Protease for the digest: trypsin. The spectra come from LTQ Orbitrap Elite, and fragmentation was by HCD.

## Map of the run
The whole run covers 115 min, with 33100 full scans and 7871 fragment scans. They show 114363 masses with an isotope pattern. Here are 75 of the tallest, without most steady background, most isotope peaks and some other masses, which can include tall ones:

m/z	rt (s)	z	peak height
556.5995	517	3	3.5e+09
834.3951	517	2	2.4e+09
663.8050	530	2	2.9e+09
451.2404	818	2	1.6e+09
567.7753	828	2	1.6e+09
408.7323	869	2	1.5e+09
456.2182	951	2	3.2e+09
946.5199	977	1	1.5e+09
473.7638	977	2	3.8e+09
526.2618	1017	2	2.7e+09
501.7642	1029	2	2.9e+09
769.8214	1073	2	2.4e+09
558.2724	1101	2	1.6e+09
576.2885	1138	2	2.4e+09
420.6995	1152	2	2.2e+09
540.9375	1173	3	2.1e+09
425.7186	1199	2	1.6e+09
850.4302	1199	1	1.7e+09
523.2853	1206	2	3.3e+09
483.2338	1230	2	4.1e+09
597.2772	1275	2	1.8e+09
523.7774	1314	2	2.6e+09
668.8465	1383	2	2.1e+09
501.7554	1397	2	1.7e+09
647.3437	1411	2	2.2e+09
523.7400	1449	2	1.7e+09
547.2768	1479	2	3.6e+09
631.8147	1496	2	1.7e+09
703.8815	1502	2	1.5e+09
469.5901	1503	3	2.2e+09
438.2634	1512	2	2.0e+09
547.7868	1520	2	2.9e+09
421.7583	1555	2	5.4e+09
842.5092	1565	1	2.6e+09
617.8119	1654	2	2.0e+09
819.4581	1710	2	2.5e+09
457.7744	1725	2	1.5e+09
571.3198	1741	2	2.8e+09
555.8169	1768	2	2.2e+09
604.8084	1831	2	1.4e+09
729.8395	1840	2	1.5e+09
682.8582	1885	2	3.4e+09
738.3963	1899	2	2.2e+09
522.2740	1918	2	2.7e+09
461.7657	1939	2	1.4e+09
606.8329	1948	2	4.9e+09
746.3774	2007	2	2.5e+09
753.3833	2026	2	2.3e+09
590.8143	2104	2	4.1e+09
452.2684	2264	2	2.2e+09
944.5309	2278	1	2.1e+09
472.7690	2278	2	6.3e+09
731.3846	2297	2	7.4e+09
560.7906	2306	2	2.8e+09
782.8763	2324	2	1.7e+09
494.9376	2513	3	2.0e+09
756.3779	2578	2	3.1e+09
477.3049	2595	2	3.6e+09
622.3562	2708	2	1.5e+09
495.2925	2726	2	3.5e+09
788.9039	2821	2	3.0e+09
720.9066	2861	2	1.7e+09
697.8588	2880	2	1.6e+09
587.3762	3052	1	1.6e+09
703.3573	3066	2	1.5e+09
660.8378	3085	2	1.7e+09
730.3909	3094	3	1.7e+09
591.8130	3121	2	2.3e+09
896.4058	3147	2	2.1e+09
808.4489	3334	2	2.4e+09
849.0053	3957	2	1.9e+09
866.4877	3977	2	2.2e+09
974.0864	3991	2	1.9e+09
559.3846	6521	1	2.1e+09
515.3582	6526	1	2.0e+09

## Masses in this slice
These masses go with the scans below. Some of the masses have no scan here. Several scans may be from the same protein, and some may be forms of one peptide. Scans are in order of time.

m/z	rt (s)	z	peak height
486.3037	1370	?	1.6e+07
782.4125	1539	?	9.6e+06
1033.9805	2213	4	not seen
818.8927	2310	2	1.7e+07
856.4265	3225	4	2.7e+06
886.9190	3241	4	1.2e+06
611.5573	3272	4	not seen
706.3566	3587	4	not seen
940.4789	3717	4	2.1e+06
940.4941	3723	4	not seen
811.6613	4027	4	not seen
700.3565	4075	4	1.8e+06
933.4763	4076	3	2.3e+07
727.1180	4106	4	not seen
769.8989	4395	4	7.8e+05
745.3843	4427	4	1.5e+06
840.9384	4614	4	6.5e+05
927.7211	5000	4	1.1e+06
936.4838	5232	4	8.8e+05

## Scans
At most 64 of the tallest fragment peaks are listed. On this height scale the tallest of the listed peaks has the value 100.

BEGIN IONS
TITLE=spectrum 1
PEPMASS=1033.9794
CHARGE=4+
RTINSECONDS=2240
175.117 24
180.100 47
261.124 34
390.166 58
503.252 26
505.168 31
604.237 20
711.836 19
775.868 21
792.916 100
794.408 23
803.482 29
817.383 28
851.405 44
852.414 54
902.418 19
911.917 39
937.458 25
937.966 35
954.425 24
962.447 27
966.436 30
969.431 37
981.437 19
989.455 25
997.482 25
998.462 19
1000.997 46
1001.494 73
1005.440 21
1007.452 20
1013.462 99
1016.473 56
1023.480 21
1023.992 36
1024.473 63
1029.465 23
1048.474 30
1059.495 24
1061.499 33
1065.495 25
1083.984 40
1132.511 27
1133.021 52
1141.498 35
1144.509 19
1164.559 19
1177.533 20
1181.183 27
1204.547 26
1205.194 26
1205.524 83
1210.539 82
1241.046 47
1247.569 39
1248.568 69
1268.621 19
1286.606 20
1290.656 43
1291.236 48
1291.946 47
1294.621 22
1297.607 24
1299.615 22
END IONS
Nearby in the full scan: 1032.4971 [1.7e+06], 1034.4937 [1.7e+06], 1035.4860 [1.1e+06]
Fragment annotation:
m/z 1205.524: y23++
m/z 1210.539: y34+++
m/z 390.166: b3
m/z 852.414: y7 isotope
m/z 1133.021: y21-H2O++ isotope
m/z 1291.236: y36+++
m/z 1241.046: y24++
m/z 851.405: y7
m/z 1083.984: y20++
m/z 911.917: y16++
m/z 969.431: y17++
m/z 1141.498: y21++
m/z 261.124: b2
m/z 1048.474: y19++
m/z 966.436: y8
m/z 817.383: b14-H2O++
m/z 1132.511: y21-H2O++
m/z 503.252: b4
m/z 989.455: y28+++
m/z 1065.495: y9
m/z 1029.465: p-NH3++++
m/z 1294.621: b11
m/z 1005.440: y37++++
m/z 775.868: b13++
m/z 1164.559: y10
m/z 711.836: b12++
ID: LM(ox)EIAQQQHAQQQTAGADASAN(deam)NAKDDDVVDAEFEEVK picked at isotope +1 [probable, 90%]

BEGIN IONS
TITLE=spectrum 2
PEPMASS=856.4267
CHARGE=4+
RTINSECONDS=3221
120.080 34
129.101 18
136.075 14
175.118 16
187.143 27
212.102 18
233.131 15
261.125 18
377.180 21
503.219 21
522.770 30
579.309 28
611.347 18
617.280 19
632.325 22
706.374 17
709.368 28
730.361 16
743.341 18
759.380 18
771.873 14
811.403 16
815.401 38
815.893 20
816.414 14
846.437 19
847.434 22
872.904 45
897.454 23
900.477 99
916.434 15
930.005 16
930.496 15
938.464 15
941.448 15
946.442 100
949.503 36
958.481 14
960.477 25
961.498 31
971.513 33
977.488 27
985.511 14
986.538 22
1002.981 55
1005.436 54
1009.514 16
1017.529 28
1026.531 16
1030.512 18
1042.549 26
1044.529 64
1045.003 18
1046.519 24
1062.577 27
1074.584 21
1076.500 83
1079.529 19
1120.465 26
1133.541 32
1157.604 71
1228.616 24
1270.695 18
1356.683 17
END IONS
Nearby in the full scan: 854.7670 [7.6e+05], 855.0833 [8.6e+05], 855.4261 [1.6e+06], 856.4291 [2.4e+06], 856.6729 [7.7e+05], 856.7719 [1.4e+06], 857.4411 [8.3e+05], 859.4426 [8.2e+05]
Fragment annotation:
m/z 946.442: y19++
m/z 900.477: y8
m/z 1076.500: y21++
m/z 1157.604: b12
m/z 1044.529: b11
m/z 1002.981: y20++
m/z 872.904: y18++
m/z 815.401: y17++
m/z 120.080: imm. F
m/z 971.513: y9
m/z 522.770: b11++
m/z 709.368: b14++
m/z 579.309: b12++
m/z 1042.549: y10
m/z 1228.616: y12
m/z 129.101: y1-H2O
m/z 261.125: internal IM(ox)
m/z 1270.695: b13
m/z 1356.683: y14
m/z 1026.531: b11-H2O
m/z 233.131: internal IM(ox)-CO
m/z 771.873: y16++
ID: VSVGDKTQTGALIM(ox)IFDSADGAADAAPAQAEEKK picked at isotope +1 [probable, 90%]

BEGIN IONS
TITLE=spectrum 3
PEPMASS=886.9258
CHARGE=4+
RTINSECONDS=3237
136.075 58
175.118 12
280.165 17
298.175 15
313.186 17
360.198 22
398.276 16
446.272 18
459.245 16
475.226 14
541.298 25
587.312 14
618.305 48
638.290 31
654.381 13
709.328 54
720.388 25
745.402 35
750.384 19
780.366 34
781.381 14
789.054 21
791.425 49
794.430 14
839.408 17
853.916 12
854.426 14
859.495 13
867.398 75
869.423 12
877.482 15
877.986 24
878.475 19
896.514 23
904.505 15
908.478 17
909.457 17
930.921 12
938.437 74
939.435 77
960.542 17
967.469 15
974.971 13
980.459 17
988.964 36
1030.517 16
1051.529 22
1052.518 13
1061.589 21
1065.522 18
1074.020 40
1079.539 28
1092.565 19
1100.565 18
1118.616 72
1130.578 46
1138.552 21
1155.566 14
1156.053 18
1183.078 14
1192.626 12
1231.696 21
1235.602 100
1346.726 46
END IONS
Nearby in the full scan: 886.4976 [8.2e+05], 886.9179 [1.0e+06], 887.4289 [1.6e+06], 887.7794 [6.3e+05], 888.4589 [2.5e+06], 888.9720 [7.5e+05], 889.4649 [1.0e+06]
Fragment annotation:
m/z 1235.602: y12
m/z 939.435: b17++
m/z 867.398: y8
m/z 938.437: y9
m/z 136.075: imm. Y
m/z 709.328: y6
m/z 618.305: y12++
m/z 1074.020: b20++
m/z 988.964: b18++
m/z 780.366: y7
m/z 638.290: y5
m/z 1051.529: y10
m/z 360.198: y3
m/z 1138.552: y11
m/z 980.459: b18-NH3++
m/z 280.165: internal PSL-H2O
m/z 298.175: internal PSL
m/z 475.226: y4
m/z 175.118: y1
m/z 930.921: b17-NH3++
ID: VNSM(ox)YQTAQPHVYAVGDVIGYPSLASAAYDQGR [probable, 90%]

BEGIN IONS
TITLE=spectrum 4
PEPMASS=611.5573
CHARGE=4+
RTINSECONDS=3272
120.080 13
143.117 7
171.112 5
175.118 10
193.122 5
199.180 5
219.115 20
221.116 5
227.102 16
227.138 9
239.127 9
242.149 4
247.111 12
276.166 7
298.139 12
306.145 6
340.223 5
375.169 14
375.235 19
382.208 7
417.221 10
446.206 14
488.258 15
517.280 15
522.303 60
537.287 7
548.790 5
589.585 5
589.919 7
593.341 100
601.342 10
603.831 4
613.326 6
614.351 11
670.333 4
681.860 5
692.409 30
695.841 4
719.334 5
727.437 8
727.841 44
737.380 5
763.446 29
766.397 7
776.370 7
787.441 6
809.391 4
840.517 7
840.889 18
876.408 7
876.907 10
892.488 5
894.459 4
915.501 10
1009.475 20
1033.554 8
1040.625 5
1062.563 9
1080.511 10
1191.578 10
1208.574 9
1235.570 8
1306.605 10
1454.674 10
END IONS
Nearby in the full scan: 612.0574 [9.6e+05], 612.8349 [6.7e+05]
Fragment annotation:
m/z 593.341: y5
m/z 522.303: y4
m/z 727.841: b13++
m/z 692.409: y6
m/z 763.446: y7
m/z 219.115: a2
m/z 375.235: y3
m/z 840.889: b15++
m/z 227.102: internal PE
m/z 375.169: b3
m/z 446.206: b4
m/z 120.080: imm. F
m/z 298.139: internal PEA
m/z 247.111: b2
m/z 175.118: y1
m/z 1454.674: b13
m/z 876.907: b16++ isotope
m/z 143.117: internal AV-CO
m/z 876.408: b16++
m/z 382.208: b4-CH4SO
m/z 776.370: b14++
m/z 276.166: y2
m/z 892.488: y8
m/z 171.112: internal AV
m/z 242.149: internal AVA
m/z 670.333: b12++
ID: M(ox)VQAPIFHVNADDPEAVAFVTR [secure, 99%]

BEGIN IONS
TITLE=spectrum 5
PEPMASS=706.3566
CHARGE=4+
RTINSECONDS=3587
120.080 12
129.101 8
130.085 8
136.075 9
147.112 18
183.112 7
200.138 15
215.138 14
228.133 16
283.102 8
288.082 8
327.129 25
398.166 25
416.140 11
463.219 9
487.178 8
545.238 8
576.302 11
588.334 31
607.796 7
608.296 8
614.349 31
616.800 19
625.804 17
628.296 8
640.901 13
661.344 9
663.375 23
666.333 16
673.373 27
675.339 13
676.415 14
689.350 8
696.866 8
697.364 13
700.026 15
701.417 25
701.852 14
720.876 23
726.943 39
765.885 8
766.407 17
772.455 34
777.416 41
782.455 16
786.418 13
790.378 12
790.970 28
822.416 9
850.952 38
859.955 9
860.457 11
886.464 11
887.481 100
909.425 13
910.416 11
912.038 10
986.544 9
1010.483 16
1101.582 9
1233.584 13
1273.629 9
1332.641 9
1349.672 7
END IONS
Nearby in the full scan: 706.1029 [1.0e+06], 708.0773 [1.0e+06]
Fragment annotation:
m/z 887.481: y8
m/z 772.455: y7
m/z 588.334: y5
m/z 701.417: y6
m/z 616.800: b12-H2O++
m/z 147.112: y1
m/z 625.804: b12++
m/z 228.133: b2
m/z 666.333: b13-H2O++
m/z 200.138: a2
m/z 701.852: p-NH3++++
m/z 1233.584: b12-NH3
m/z 675.339: b13++
m/z 909.425: b18-H2O++
m/z 416.140: internal QGDD
m/z 986.544: y9
m/z 1332.641: b13-NH3
m/z 1101.582: y10
m/z 1273.629: y12
m/z 129.101: y1-H2O
m/z 130.085: y1-NH3
m/z 288.082: internal GDD
m/z 765.885: b15-H2O++
m/z 1349.672: b13
ID: QVIDN(deam)AAAHLSEVAQGDDVDAIEQAIK picked at isotope +1 [probable, 90%]

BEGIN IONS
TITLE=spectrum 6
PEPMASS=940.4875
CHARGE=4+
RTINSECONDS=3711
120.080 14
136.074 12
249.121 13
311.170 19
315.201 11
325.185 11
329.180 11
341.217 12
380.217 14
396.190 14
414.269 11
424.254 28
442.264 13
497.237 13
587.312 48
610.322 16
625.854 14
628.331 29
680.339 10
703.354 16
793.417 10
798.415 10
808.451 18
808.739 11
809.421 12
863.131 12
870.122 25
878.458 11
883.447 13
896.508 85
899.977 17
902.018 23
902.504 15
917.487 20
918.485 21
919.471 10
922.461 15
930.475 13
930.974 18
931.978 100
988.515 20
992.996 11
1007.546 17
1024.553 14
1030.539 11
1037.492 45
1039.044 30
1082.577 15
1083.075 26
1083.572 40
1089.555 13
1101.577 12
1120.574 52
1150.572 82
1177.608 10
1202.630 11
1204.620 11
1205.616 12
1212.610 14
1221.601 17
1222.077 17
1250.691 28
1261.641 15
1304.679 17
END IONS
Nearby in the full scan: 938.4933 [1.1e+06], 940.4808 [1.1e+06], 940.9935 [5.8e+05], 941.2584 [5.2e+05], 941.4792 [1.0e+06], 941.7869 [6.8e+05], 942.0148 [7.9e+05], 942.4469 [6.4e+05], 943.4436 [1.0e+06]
Fragment annotation:
m/z 931.978: y17++
m/z 1150.572: b11
m/z 1120.574: y20++
m/z 1037.492: b10
m/z 1039.044: y19++
m/z 870.122: y24+++
m/z 988.515: y18++
m/z 899.977: y17-CH4SO++
m/z 1304.679: y24++
m/z 703.354: b14++
m/z 922.461: b9
m/z 883.447: y16++
m/z 136.074: imm. Y
m/z 1205.616: y22++
m/z 1030.539: y19-NH3++
m/z 1204.620: b34+++
m/z 793.417: b8
m/z 680.339: b7
ID: GEATAHLIEDIPTGIYTIPEISSVGKTEQQLTAM(ox)K picked at isotope +1 [probable, 90%]

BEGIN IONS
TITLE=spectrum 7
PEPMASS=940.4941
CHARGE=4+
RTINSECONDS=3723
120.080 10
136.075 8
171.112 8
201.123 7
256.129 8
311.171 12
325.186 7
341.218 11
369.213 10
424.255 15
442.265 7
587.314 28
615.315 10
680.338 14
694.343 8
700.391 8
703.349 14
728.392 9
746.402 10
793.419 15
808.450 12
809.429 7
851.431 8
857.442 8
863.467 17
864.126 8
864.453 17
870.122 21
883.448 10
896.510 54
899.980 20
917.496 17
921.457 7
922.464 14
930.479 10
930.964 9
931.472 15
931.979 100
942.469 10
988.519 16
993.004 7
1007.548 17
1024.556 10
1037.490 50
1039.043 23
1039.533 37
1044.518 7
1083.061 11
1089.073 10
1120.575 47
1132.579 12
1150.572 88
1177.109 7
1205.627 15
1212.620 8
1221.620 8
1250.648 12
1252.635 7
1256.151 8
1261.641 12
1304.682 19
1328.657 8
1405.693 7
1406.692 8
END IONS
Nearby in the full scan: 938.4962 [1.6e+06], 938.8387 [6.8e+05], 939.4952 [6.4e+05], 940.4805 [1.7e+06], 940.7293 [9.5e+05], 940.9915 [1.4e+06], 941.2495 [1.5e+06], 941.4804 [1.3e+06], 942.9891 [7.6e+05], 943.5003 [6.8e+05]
Fragment annotation:
m/z 931.979: y17++
m/z 1150.572: b11
m/z 1037.490: b10
m/z 1120.575: y20++
m/z 1039.043: y19++
m/z 870.122: y24+++
m/z 899.980: y17-CH4SO++
m/z 1304.682: y24++
m/z 988.519: y18++
m/z 793.419: b8
m/z 1205.627: y22++
m/z 703.349: b14++
m/z 922.464: b9
m/z 680.338: b7
m/z 1250.648: y11
m/z 369.213: internal IPTG
m/z 615.315: b12-H2O++
m/z 883.448: y16++
m/z 694.343: b14-H2O++
m/z 171.112: internal GI
m/z 1256.151: y23++
m/z 256.129: internal PTG
m/z 136.075: imm. Y
m/z 1406.692: b14 isotope
m/z 1177.109: y21++
m/z 201.123: internal IS
m/z 1405.693: b14
ID: GEATAHLIEDIPTGIYTIPEISSVGKTEQQLTAM(ox)K picked at isotope +1 [probable, 90%]

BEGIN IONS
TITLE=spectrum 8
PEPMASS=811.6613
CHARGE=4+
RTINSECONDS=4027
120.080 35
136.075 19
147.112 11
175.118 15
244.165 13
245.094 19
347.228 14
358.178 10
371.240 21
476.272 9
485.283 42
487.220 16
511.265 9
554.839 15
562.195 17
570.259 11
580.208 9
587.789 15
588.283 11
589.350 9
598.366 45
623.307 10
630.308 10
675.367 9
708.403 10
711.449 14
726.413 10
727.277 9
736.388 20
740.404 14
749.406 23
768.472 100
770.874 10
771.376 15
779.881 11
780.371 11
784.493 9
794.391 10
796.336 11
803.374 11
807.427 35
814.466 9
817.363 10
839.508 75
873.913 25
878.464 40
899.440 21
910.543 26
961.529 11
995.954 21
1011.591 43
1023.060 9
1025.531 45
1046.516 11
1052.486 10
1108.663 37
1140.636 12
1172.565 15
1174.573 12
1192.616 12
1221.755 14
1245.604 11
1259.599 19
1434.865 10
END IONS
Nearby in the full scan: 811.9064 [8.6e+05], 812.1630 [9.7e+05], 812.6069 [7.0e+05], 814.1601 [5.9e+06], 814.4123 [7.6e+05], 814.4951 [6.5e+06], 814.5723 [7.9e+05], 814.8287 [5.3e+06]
Fragment annotation:
m/z 768.472: y7
m/z 839.508: y8
m/z 598.366: y5
m/z 1011.591: y10
m/z 485.283: y4
m/z 120.080: imm. F
m/z 910.543: y9
m/z 873.913: b15++
m/z 749.406: y14++
m/z 371.240: y3
m/z 899.440: b7
m/z 995.954: b17++
m/z 136.075: imm. Y
m/z 245.094: internal PM(ox)
m/z 487.220: internal PM(ox)IE
m/z 587.789: b9++
m/z 175.118: y1
m/z 771.376: b6
m/z 740.404: y14-H2O++
m/z 711.449: y6
m/z 1140.636: y11
m/z 1174.573: b9
m/z 1046.516: b8
m/z 1245.604: b10
m/z 817.363: b14++
m/z 623.307: b10++
m/z 1052.486: b18++
m/z 358.178: internal LPM(ox)
m/z 511.265: b4
ID: YPHLPYQFQASEN(deam)GLPM(ox)IETAAGLLNPVR [probable, 90%]

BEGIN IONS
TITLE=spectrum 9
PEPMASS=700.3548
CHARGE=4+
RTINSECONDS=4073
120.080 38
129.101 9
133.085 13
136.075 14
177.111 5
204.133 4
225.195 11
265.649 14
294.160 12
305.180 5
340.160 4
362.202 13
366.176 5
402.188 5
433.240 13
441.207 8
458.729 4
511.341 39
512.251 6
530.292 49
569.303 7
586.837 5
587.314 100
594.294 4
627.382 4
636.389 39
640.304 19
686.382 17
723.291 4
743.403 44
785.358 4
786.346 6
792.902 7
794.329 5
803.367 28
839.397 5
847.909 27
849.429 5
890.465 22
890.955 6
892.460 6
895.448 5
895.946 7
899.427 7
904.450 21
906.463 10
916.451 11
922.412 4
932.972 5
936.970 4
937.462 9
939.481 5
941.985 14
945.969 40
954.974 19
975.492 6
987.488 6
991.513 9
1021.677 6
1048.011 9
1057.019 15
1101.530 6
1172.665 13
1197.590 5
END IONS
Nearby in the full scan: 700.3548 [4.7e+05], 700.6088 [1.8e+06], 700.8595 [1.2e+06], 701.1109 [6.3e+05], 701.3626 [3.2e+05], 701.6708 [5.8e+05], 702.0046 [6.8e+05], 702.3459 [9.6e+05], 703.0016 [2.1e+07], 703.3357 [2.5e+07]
Fragment annotation:
m/z 587.314: y7
m/z 530.292: y6
m/z 743.403: y9
m/z 945.969: b17-H2O++
m/z 120.080: imm. F
m/z 803.367: b7
m/z 847.909: b15++
m/z 890.465: y10
m/z 904.450: b16++
m/z 640.304: b6
m/z 954.974: b17++
m/z 686.382: y8
m/z 1057.019: b19++
m/z 941.985: y19++
m/z 136.075: imm. Y
m/z 265.649: y6++
m/z 362.202: y4
m/z 433.240: y5
m/z 294.160: y7++
m/z 916.451: b8
m/z 906.463: y18++
m/z 1048.011: b19-H2O++
m/z 129.101: y1-H2O
m/z 991.513: y11
m/z 441.207: b4
m/z 895.946: b16-H2O++ isotope
m/z 792.902: y16++
m/z 569.303: y7-H2O
m/z 899.427: b8-NH3
m/z 786.346: b7-NH3
m/z 987.488: b9
m/z 1101.530: b10
m/z 932.972: y19-H2O++
m/z 895.448: b16-H2O++
m/z 305.180: y3
m/z 366.176: internal LDH
m/z 839.397: b15-NH3++
m/z 1197.590: b11-NH3
m/z 340.160: internal PNQ
m/z 204.133: y2
m/z 785.358: b7-H2O
ID: TPNQAQYIANILDHDITFGVGPAGTGK [secure, 98%]

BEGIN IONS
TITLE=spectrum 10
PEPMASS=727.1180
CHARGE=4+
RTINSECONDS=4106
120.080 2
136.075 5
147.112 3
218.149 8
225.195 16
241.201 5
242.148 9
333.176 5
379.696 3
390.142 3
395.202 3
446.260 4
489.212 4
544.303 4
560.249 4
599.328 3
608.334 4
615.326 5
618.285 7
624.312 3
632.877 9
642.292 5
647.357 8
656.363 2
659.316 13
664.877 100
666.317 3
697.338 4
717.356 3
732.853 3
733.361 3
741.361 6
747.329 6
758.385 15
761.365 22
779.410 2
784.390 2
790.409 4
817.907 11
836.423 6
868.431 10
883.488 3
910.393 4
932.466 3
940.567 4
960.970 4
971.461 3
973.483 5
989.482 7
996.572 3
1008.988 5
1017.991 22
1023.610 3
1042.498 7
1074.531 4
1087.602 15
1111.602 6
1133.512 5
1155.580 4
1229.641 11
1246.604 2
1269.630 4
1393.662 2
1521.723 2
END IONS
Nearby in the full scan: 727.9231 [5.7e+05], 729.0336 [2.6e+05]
Fragment annotation:
m/z 1017.991: y20++
m/z 761.365: y14++
m/z 758.385: b7
m/z 659.316: b6
m/z 817.907: y15++
m/z 868.431: y16++
m/z 242.148: internal LGA
m/z 989.482: y19++
m/z 836.423: y8
m/z 741.361: b7-NH3
m/z 973.483: y9
m/z 1133.512: y10
m/z 1008.988: y20-H2O++
m/z 136.075: imm. Y
m/z 642.292: b6-NH3
m/z 560.249: b5
m/z 697.338: y12++
m/z 489.212: b4
m/z 960.970: y18++
m/z 1074.531: y21++
m/z 390.142: b3
m/z 932.466: y17++
m/z 733.361: y13++ isotope
m/z 732.853: y13++
m/z 666.317: y6
m/z 395.202: y3
m/z 1521.723: y14
m/z 779.410: y7
m/z 1246.604: y11
m/z 1393.662: y12
m/z 120.080: imm. F
ID: M(ox)NQVAVVIGGGQTLGAFLC(cam)HGLAAEGYR [secure, 99%]

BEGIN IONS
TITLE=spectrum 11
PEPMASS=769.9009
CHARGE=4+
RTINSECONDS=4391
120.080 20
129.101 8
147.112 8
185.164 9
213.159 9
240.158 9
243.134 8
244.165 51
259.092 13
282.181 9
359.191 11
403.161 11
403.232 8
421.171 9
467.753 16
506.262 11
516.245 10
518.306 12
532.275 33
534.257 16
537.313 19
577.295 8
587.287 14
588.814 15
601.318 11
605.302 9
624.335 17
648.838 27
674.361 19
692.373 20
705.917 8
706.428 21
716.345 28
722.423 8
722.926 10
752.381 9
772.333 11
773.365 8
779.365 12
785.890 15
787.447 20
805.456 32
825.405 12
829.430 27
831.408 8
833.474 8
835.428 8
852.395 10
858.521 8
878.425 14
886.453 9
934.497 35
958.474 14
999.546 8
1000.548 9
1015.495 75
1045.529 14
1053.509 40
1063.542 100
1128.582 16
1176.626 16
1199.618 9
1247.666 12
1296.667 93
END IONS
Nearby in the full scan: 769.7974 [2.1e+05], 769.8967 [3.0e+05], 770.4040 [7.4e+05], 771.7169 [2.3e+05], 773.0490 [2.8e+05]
Fragment annotation:
m/z 1063.542: b10
m/z 1296.667: y12
m/z 1015.495: y9
m/z 244.165: y2
m/z 934.497: b9
m/z 532.275: b10++
m/z 805.456: b8
m/z 716.345: y6
m/z 648.838: y12++
m/z 829.430: y7
m/z 120.080: imm. F
m/z 787.447: b8-H2O
m/z 692.373: b7
m/z 674.361: b7-H2O
m/z 624.335: b12++
m/z 467.753: b9++
m/z 1128.582: y10
m/z 1176.626: b11
m/z 588.814: b11++
m/z 958.474: y8
m/z 1045.529: b10-H2O
m/z 259.092: internal EE
m/z 518.306: b5
m/z 825.405: b16-H2O++
m/z 1247.666: b12
m/z 359.191: y3
m/z 601.318: y5
m/z 282.181: internal PLA
m/z 421.171: internal N(deam)GTF
m/z 1199.618: y11
m/z 147.112: y1
m/z 403.232: b8++
m/z 243.134: internal LE
m/z 129.101: y1-H2O
ID: HPLAVSSLEELAN(deam)GTFLPAIGEIDELDPK [uncertain, 55%]; or HPLAVSSLEELANGTFLPAIGEIDELDPK picked at isotope +1 [outside chance, 35%]
Deamidation and a 13C precursor both add about 1 Da.

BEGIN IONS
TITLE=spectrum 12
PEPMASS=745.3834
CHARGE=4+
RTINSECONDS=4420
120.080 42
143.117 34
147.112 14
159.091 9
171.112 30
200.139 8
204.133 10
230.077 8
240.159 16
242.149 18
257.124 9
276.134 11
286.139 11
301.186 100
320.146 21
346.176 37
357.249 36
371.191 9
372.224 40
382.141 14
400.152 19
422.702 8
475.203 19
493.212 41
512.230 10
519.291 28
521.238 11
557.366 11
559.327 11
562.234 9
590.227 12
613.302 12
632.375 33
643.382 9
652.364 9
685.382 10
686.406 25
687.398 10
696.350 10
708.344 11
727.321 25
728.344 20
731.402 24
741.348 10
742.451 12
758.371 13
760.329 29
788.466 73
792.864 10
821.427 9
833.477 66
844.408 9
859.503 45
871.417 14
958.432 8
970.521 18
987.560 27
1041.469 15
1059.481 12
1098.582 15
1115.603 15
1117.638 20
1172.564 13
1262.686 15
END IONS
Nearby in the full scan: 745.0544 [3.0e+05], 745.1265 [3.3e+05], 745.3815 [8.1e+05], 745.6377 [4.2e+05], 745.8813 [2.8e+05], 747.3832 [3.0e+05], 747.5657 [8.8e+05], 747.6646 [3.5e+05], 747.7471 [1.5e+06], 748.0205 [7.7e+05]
Fragment annotation:
m/z 301.186: y3
m/z 788.466: y8
m/z 859.503: y9
m/z 120.080: imm. F
m/z 372.224: y4
m/z 143.117: a2
m/z 632.375: y6
m/z 171.112: b2
m/z 760.329: b8
m/z 519.291: y5
m/z 987.560: y10
m/z 242.149: b3
m/z 970.521: y10-NH3
m/z 1115.603: y11
m/z 1262.686: y12
m/z 1041.469: b11-H2O
m/z 1098.582: y11-NH3
m/z 147.112: y1
m/z 1172.564: b12
m/z 613.302: b7
m/z 1059.481: b11
m/z 276.134: internal FQ
m/z 204.133: y2
m/z 257.124: internal QQ
m/z 371.191: b4
m/z 958.432: b10
ID: AVAEGANM(ox)PTTIEATELFQQAGVLFAPGK picked at isotope +1 [secure, 99%]

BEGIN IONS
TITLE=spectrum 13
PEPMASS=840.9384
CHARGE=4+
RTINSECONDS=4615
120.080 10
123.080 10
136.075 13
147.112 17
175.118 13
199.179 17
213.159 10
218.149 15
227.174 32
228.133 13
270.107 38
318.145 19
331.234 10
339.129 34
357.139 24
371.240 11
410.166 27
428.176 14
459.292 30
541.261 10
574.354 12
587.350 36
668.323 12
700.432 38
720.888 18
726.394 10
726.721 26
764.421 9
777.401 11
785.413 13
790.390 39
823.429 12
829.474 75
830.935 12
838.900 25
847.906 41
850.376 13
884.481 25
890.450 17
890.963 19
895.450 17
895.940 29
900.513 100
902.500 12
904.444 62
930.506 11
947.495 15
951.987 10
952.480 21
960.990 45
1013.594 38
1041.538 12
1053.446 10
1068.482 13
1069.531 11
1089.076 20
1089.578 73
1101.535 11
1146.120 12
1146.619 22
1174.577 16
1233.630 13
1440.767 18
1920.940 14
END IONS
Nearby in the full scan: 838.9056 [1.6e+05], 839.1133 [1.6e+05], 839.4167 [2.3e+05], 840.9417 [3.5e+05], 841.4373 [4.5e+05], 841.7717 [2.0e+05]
Fragment annotation:
m/z 900.513: y9
m/z 829.474: y8
m/z 904.444: b15++
m/z 960.990: b16++
m/z 847.906: b14++
m/z 1013.594: y10
m/z 700.432: y7
m/z 270.107: internal PGD
m/z 587.350: y6
m/z 227.174: internal IL
m/z 459.292: y5
m/z 895.940: b15-NH3++
m/z 838.900: b14-H2O++
m/z 357.139: internal PGDS
m/z 952.480: b16-NH3++
m/z 720.888: y15++
m/z 1440.767: y15
m/z 147.112: y1
m/z 895.450: b15-H2O++
m/z 199.179: internal IL-CO
m/z 1174.577: b21++
m/z 218.149: y2
m/z 428.176: internal PGDSA
m/z 850.376: b7
m/z 1068.482: b9
m/z 228.133: b2
m/z 951.987: b16-H2O++
m/z 120.080: imm. F
m/z 331.234: y3
m/z 541.261: internal PGDSAL
ID: INTVM(ox)QM(ox)AFFHLTQILPGDSALAELQGAIAK [secure, 99%]

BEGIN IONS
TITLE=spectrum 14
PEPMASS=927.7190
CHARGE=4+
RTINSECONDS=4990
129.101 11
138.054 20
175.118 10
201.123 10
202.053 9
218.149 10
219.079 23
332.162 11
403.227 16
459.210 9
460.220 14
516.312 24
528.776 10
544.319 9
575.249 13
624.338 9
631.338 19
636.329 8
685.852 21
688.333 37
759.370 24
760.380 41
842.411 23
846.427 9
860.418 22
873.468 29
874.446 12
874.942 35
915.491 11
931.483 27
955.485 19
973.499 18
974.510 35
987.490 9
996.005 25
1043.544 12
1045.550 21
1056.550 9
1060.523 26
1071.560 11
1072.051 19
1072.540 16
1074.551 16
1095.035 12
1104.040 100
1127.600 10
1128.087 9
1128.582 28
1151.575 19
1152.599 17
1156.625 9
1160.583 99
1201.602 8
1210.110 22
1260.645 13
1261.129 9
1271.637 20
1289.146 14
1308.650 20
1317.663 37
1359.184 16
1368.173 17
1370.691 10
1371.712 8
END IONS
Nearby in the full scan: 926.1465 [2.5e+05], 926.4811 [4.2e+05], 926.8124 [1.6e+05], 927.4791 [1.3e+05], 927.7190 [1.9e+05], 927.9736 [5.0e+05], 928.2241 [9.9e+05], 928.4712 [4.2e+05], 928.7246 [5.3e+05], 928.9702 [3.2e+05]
Fragment annotation:
m/z 1104.040: y20++
m/z 1160.583: y21++
m/z 760.380: y7
m/z 688.333: b6
m/z 1317.663: y25++
m/z 874.942: y16++
m/z 974.510: y9
m/z 873.468: y8
m/z 1128.582: y21-CH4SO++
m/z 931.483: y17++
m/z 1060.523: y19++
m/z 996.005: y18++
m/z 516.312: y5
m/z 759.370: b7
m/z 842.411: b8-H2O
m/z 219.079: b2
m/z 1210.110: y22++
m/z 860.418: b8
m/z 1045.550: y10
m/z 1271.637: b13-H2O
m/z 1308.650: y25-H2O++
m/z 631.338: y6
m/z 955.485: b9-H2O
m/z 1151.575: y21-H2O++
m/z 973.499: b9
m/z 1368.173: y26++
m/z 403.227: y4
m/z 1074.551: b10
m/z 1359.184: b26-NH3++
m/z 460.220: b4
m/z 1289.146: y24++
m/z 575.249: b5
m/z 1260.645: y23++
m/z 1095.035: y20-H2O++
m/z 129.101: y1-H2O
m/z 332.162: b3
m/z 218.149: y2
m/z 201.123: y2-NH3
m/z 1370.691: b14-H2O
m/z 846.427: y15++
m/z 987.490: y18-NH3++
m/z 624.338: b6-CH4SO
m/z 1056.550: b10-H2O
m/z 459.210: internal ISEE
m/z 1156.625: y11-NH3
m/z 1201.602: y22-NH3++
ID: AM(ox)LQDIATLTGGTVISEEIGM(ox)ELEKATLEDLGQAK [secure, 99%]

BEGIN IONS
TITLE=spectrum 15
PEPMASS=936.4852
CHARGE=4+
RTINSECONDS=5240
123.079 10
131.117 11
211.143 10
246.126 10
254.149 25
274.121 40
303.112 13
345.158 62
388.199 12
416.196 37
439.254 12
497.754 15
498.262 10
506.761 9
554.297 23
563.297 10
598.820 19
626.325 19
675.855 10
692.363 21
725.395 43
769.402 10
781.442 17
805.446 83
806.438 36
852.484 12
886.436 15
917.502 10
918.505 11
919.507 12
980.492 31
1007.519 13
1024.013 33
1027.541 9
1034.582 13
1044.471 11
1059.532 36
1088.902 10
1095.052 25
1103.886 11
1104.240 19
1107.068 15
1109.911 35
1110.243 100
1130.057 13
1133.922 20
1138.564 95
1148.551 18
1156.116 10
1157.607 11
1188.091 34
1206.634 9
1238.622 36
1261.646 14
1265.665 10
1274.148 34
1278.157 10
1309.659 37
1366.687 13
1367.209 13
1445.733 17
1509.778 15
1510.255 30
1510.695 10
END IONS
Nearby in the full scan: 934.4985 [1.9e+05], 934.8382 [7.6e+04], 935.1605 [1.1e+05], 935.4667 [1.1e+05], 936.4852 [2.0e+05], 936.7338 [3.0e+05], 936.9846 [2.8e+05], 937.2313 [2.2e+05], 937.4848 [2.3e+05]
Fragment annotation:
m/z 1110.243: y33+++ isotope
m/z 1138.564: y22++
m/z 345.158: b3
m/z 725.395: b7
m/z 274.121: b2
m/z 1309.659: y26++
m/z 416.196: b4
m/z 1059.532: y20++
m/z 1238.622: y24++
m/z 1109.911: y33+++
m/z 1188.091: y23++
m/z 1274.148: y25++
m/z 1024.013: y19++
m/z 980.492: y18++
m/z 1095.052: y21++
m/z 626.325: b6
m/z 1148.551: y10
m/z 886.436: y8
m/z 1509.778: y30++
m/z 1261.646: y11
m/z 303.112: internal C(cam)AA
m/z 1130.057: y22-NH3++
m/z 439.254: internal PLVE
m/z 388.199: a4
m/z 246.126: a2
m/z 211.143: internal PL
ID: LC(cam)AAPLVEGTLAATVSAASGADIDKVIFDAM(ox)HALEAK [probable, 90%]

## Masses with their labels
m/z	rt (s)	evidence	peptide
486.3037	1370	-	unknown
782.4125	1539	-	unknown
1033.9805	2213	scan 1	LM(ox)EIAQQQHAQQQTAGADASAN(deam)NAKDDDVVDAEFEEVK picked at isotope +1
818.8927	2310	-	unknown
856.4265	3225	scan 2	VSVGDKTQTGALIM(ox)IFDSADGAADAAPAQAEEKK picked at isotope +1
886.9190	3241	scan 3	VNSM(ox)YQTAQPHVYAVGDVIGYPSLASAAYDQGR
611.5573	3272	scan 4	M(ox)VQAPIFHVNADDPEAVAFVTR
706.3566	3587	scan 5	QVIDN(deam)AAAHLSEVAQGDDVDAIEQAIK picked at isotope +1
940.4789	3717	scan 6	GEATAHLIEDIPTGIYTIPEISSVGKTEQQLTAM(ox)K picked at isotope +1
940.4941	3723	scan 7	GEATAHLIEDIPTGIYTIPEISSVGKTEQQLTAM(ox)K picked at isotope +1
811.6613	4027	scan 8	YPHLPYQFQASEN(deam)GLPM(ox)IETAAGLLNPVR
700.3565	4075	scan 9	TPNQAQYIANILDHDITFGVGPAGTGK
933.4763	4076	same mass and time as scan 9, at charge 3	TPNQAQYIANILDHDITFGVGPAGTGK
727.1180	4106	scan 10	M(ox)NQVAVVIGGGQTLGAFLC(cam)HGLAAEGYR
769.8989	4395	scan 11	HPLAVSSLEELAN(deam)GTFLPAIGEIDELDPK (uncertain)
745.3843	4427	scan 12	AVAEGANM(ox)PTTIEATELFQQAGVLFAPGK picked at isotope +1
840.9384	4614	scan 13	INTVM(ox)QM(ox)AFFHLTQILPGDSALAELQGAIAK
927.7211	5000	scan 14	AM(ox)LQDIATLTGGTVISEEIGM(ox)ELEKATLEDLGQAK
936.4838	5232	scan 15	LC(cam)AAPLVEGTLAATVSAASGADIDKVIFDAM(ox)HALEAK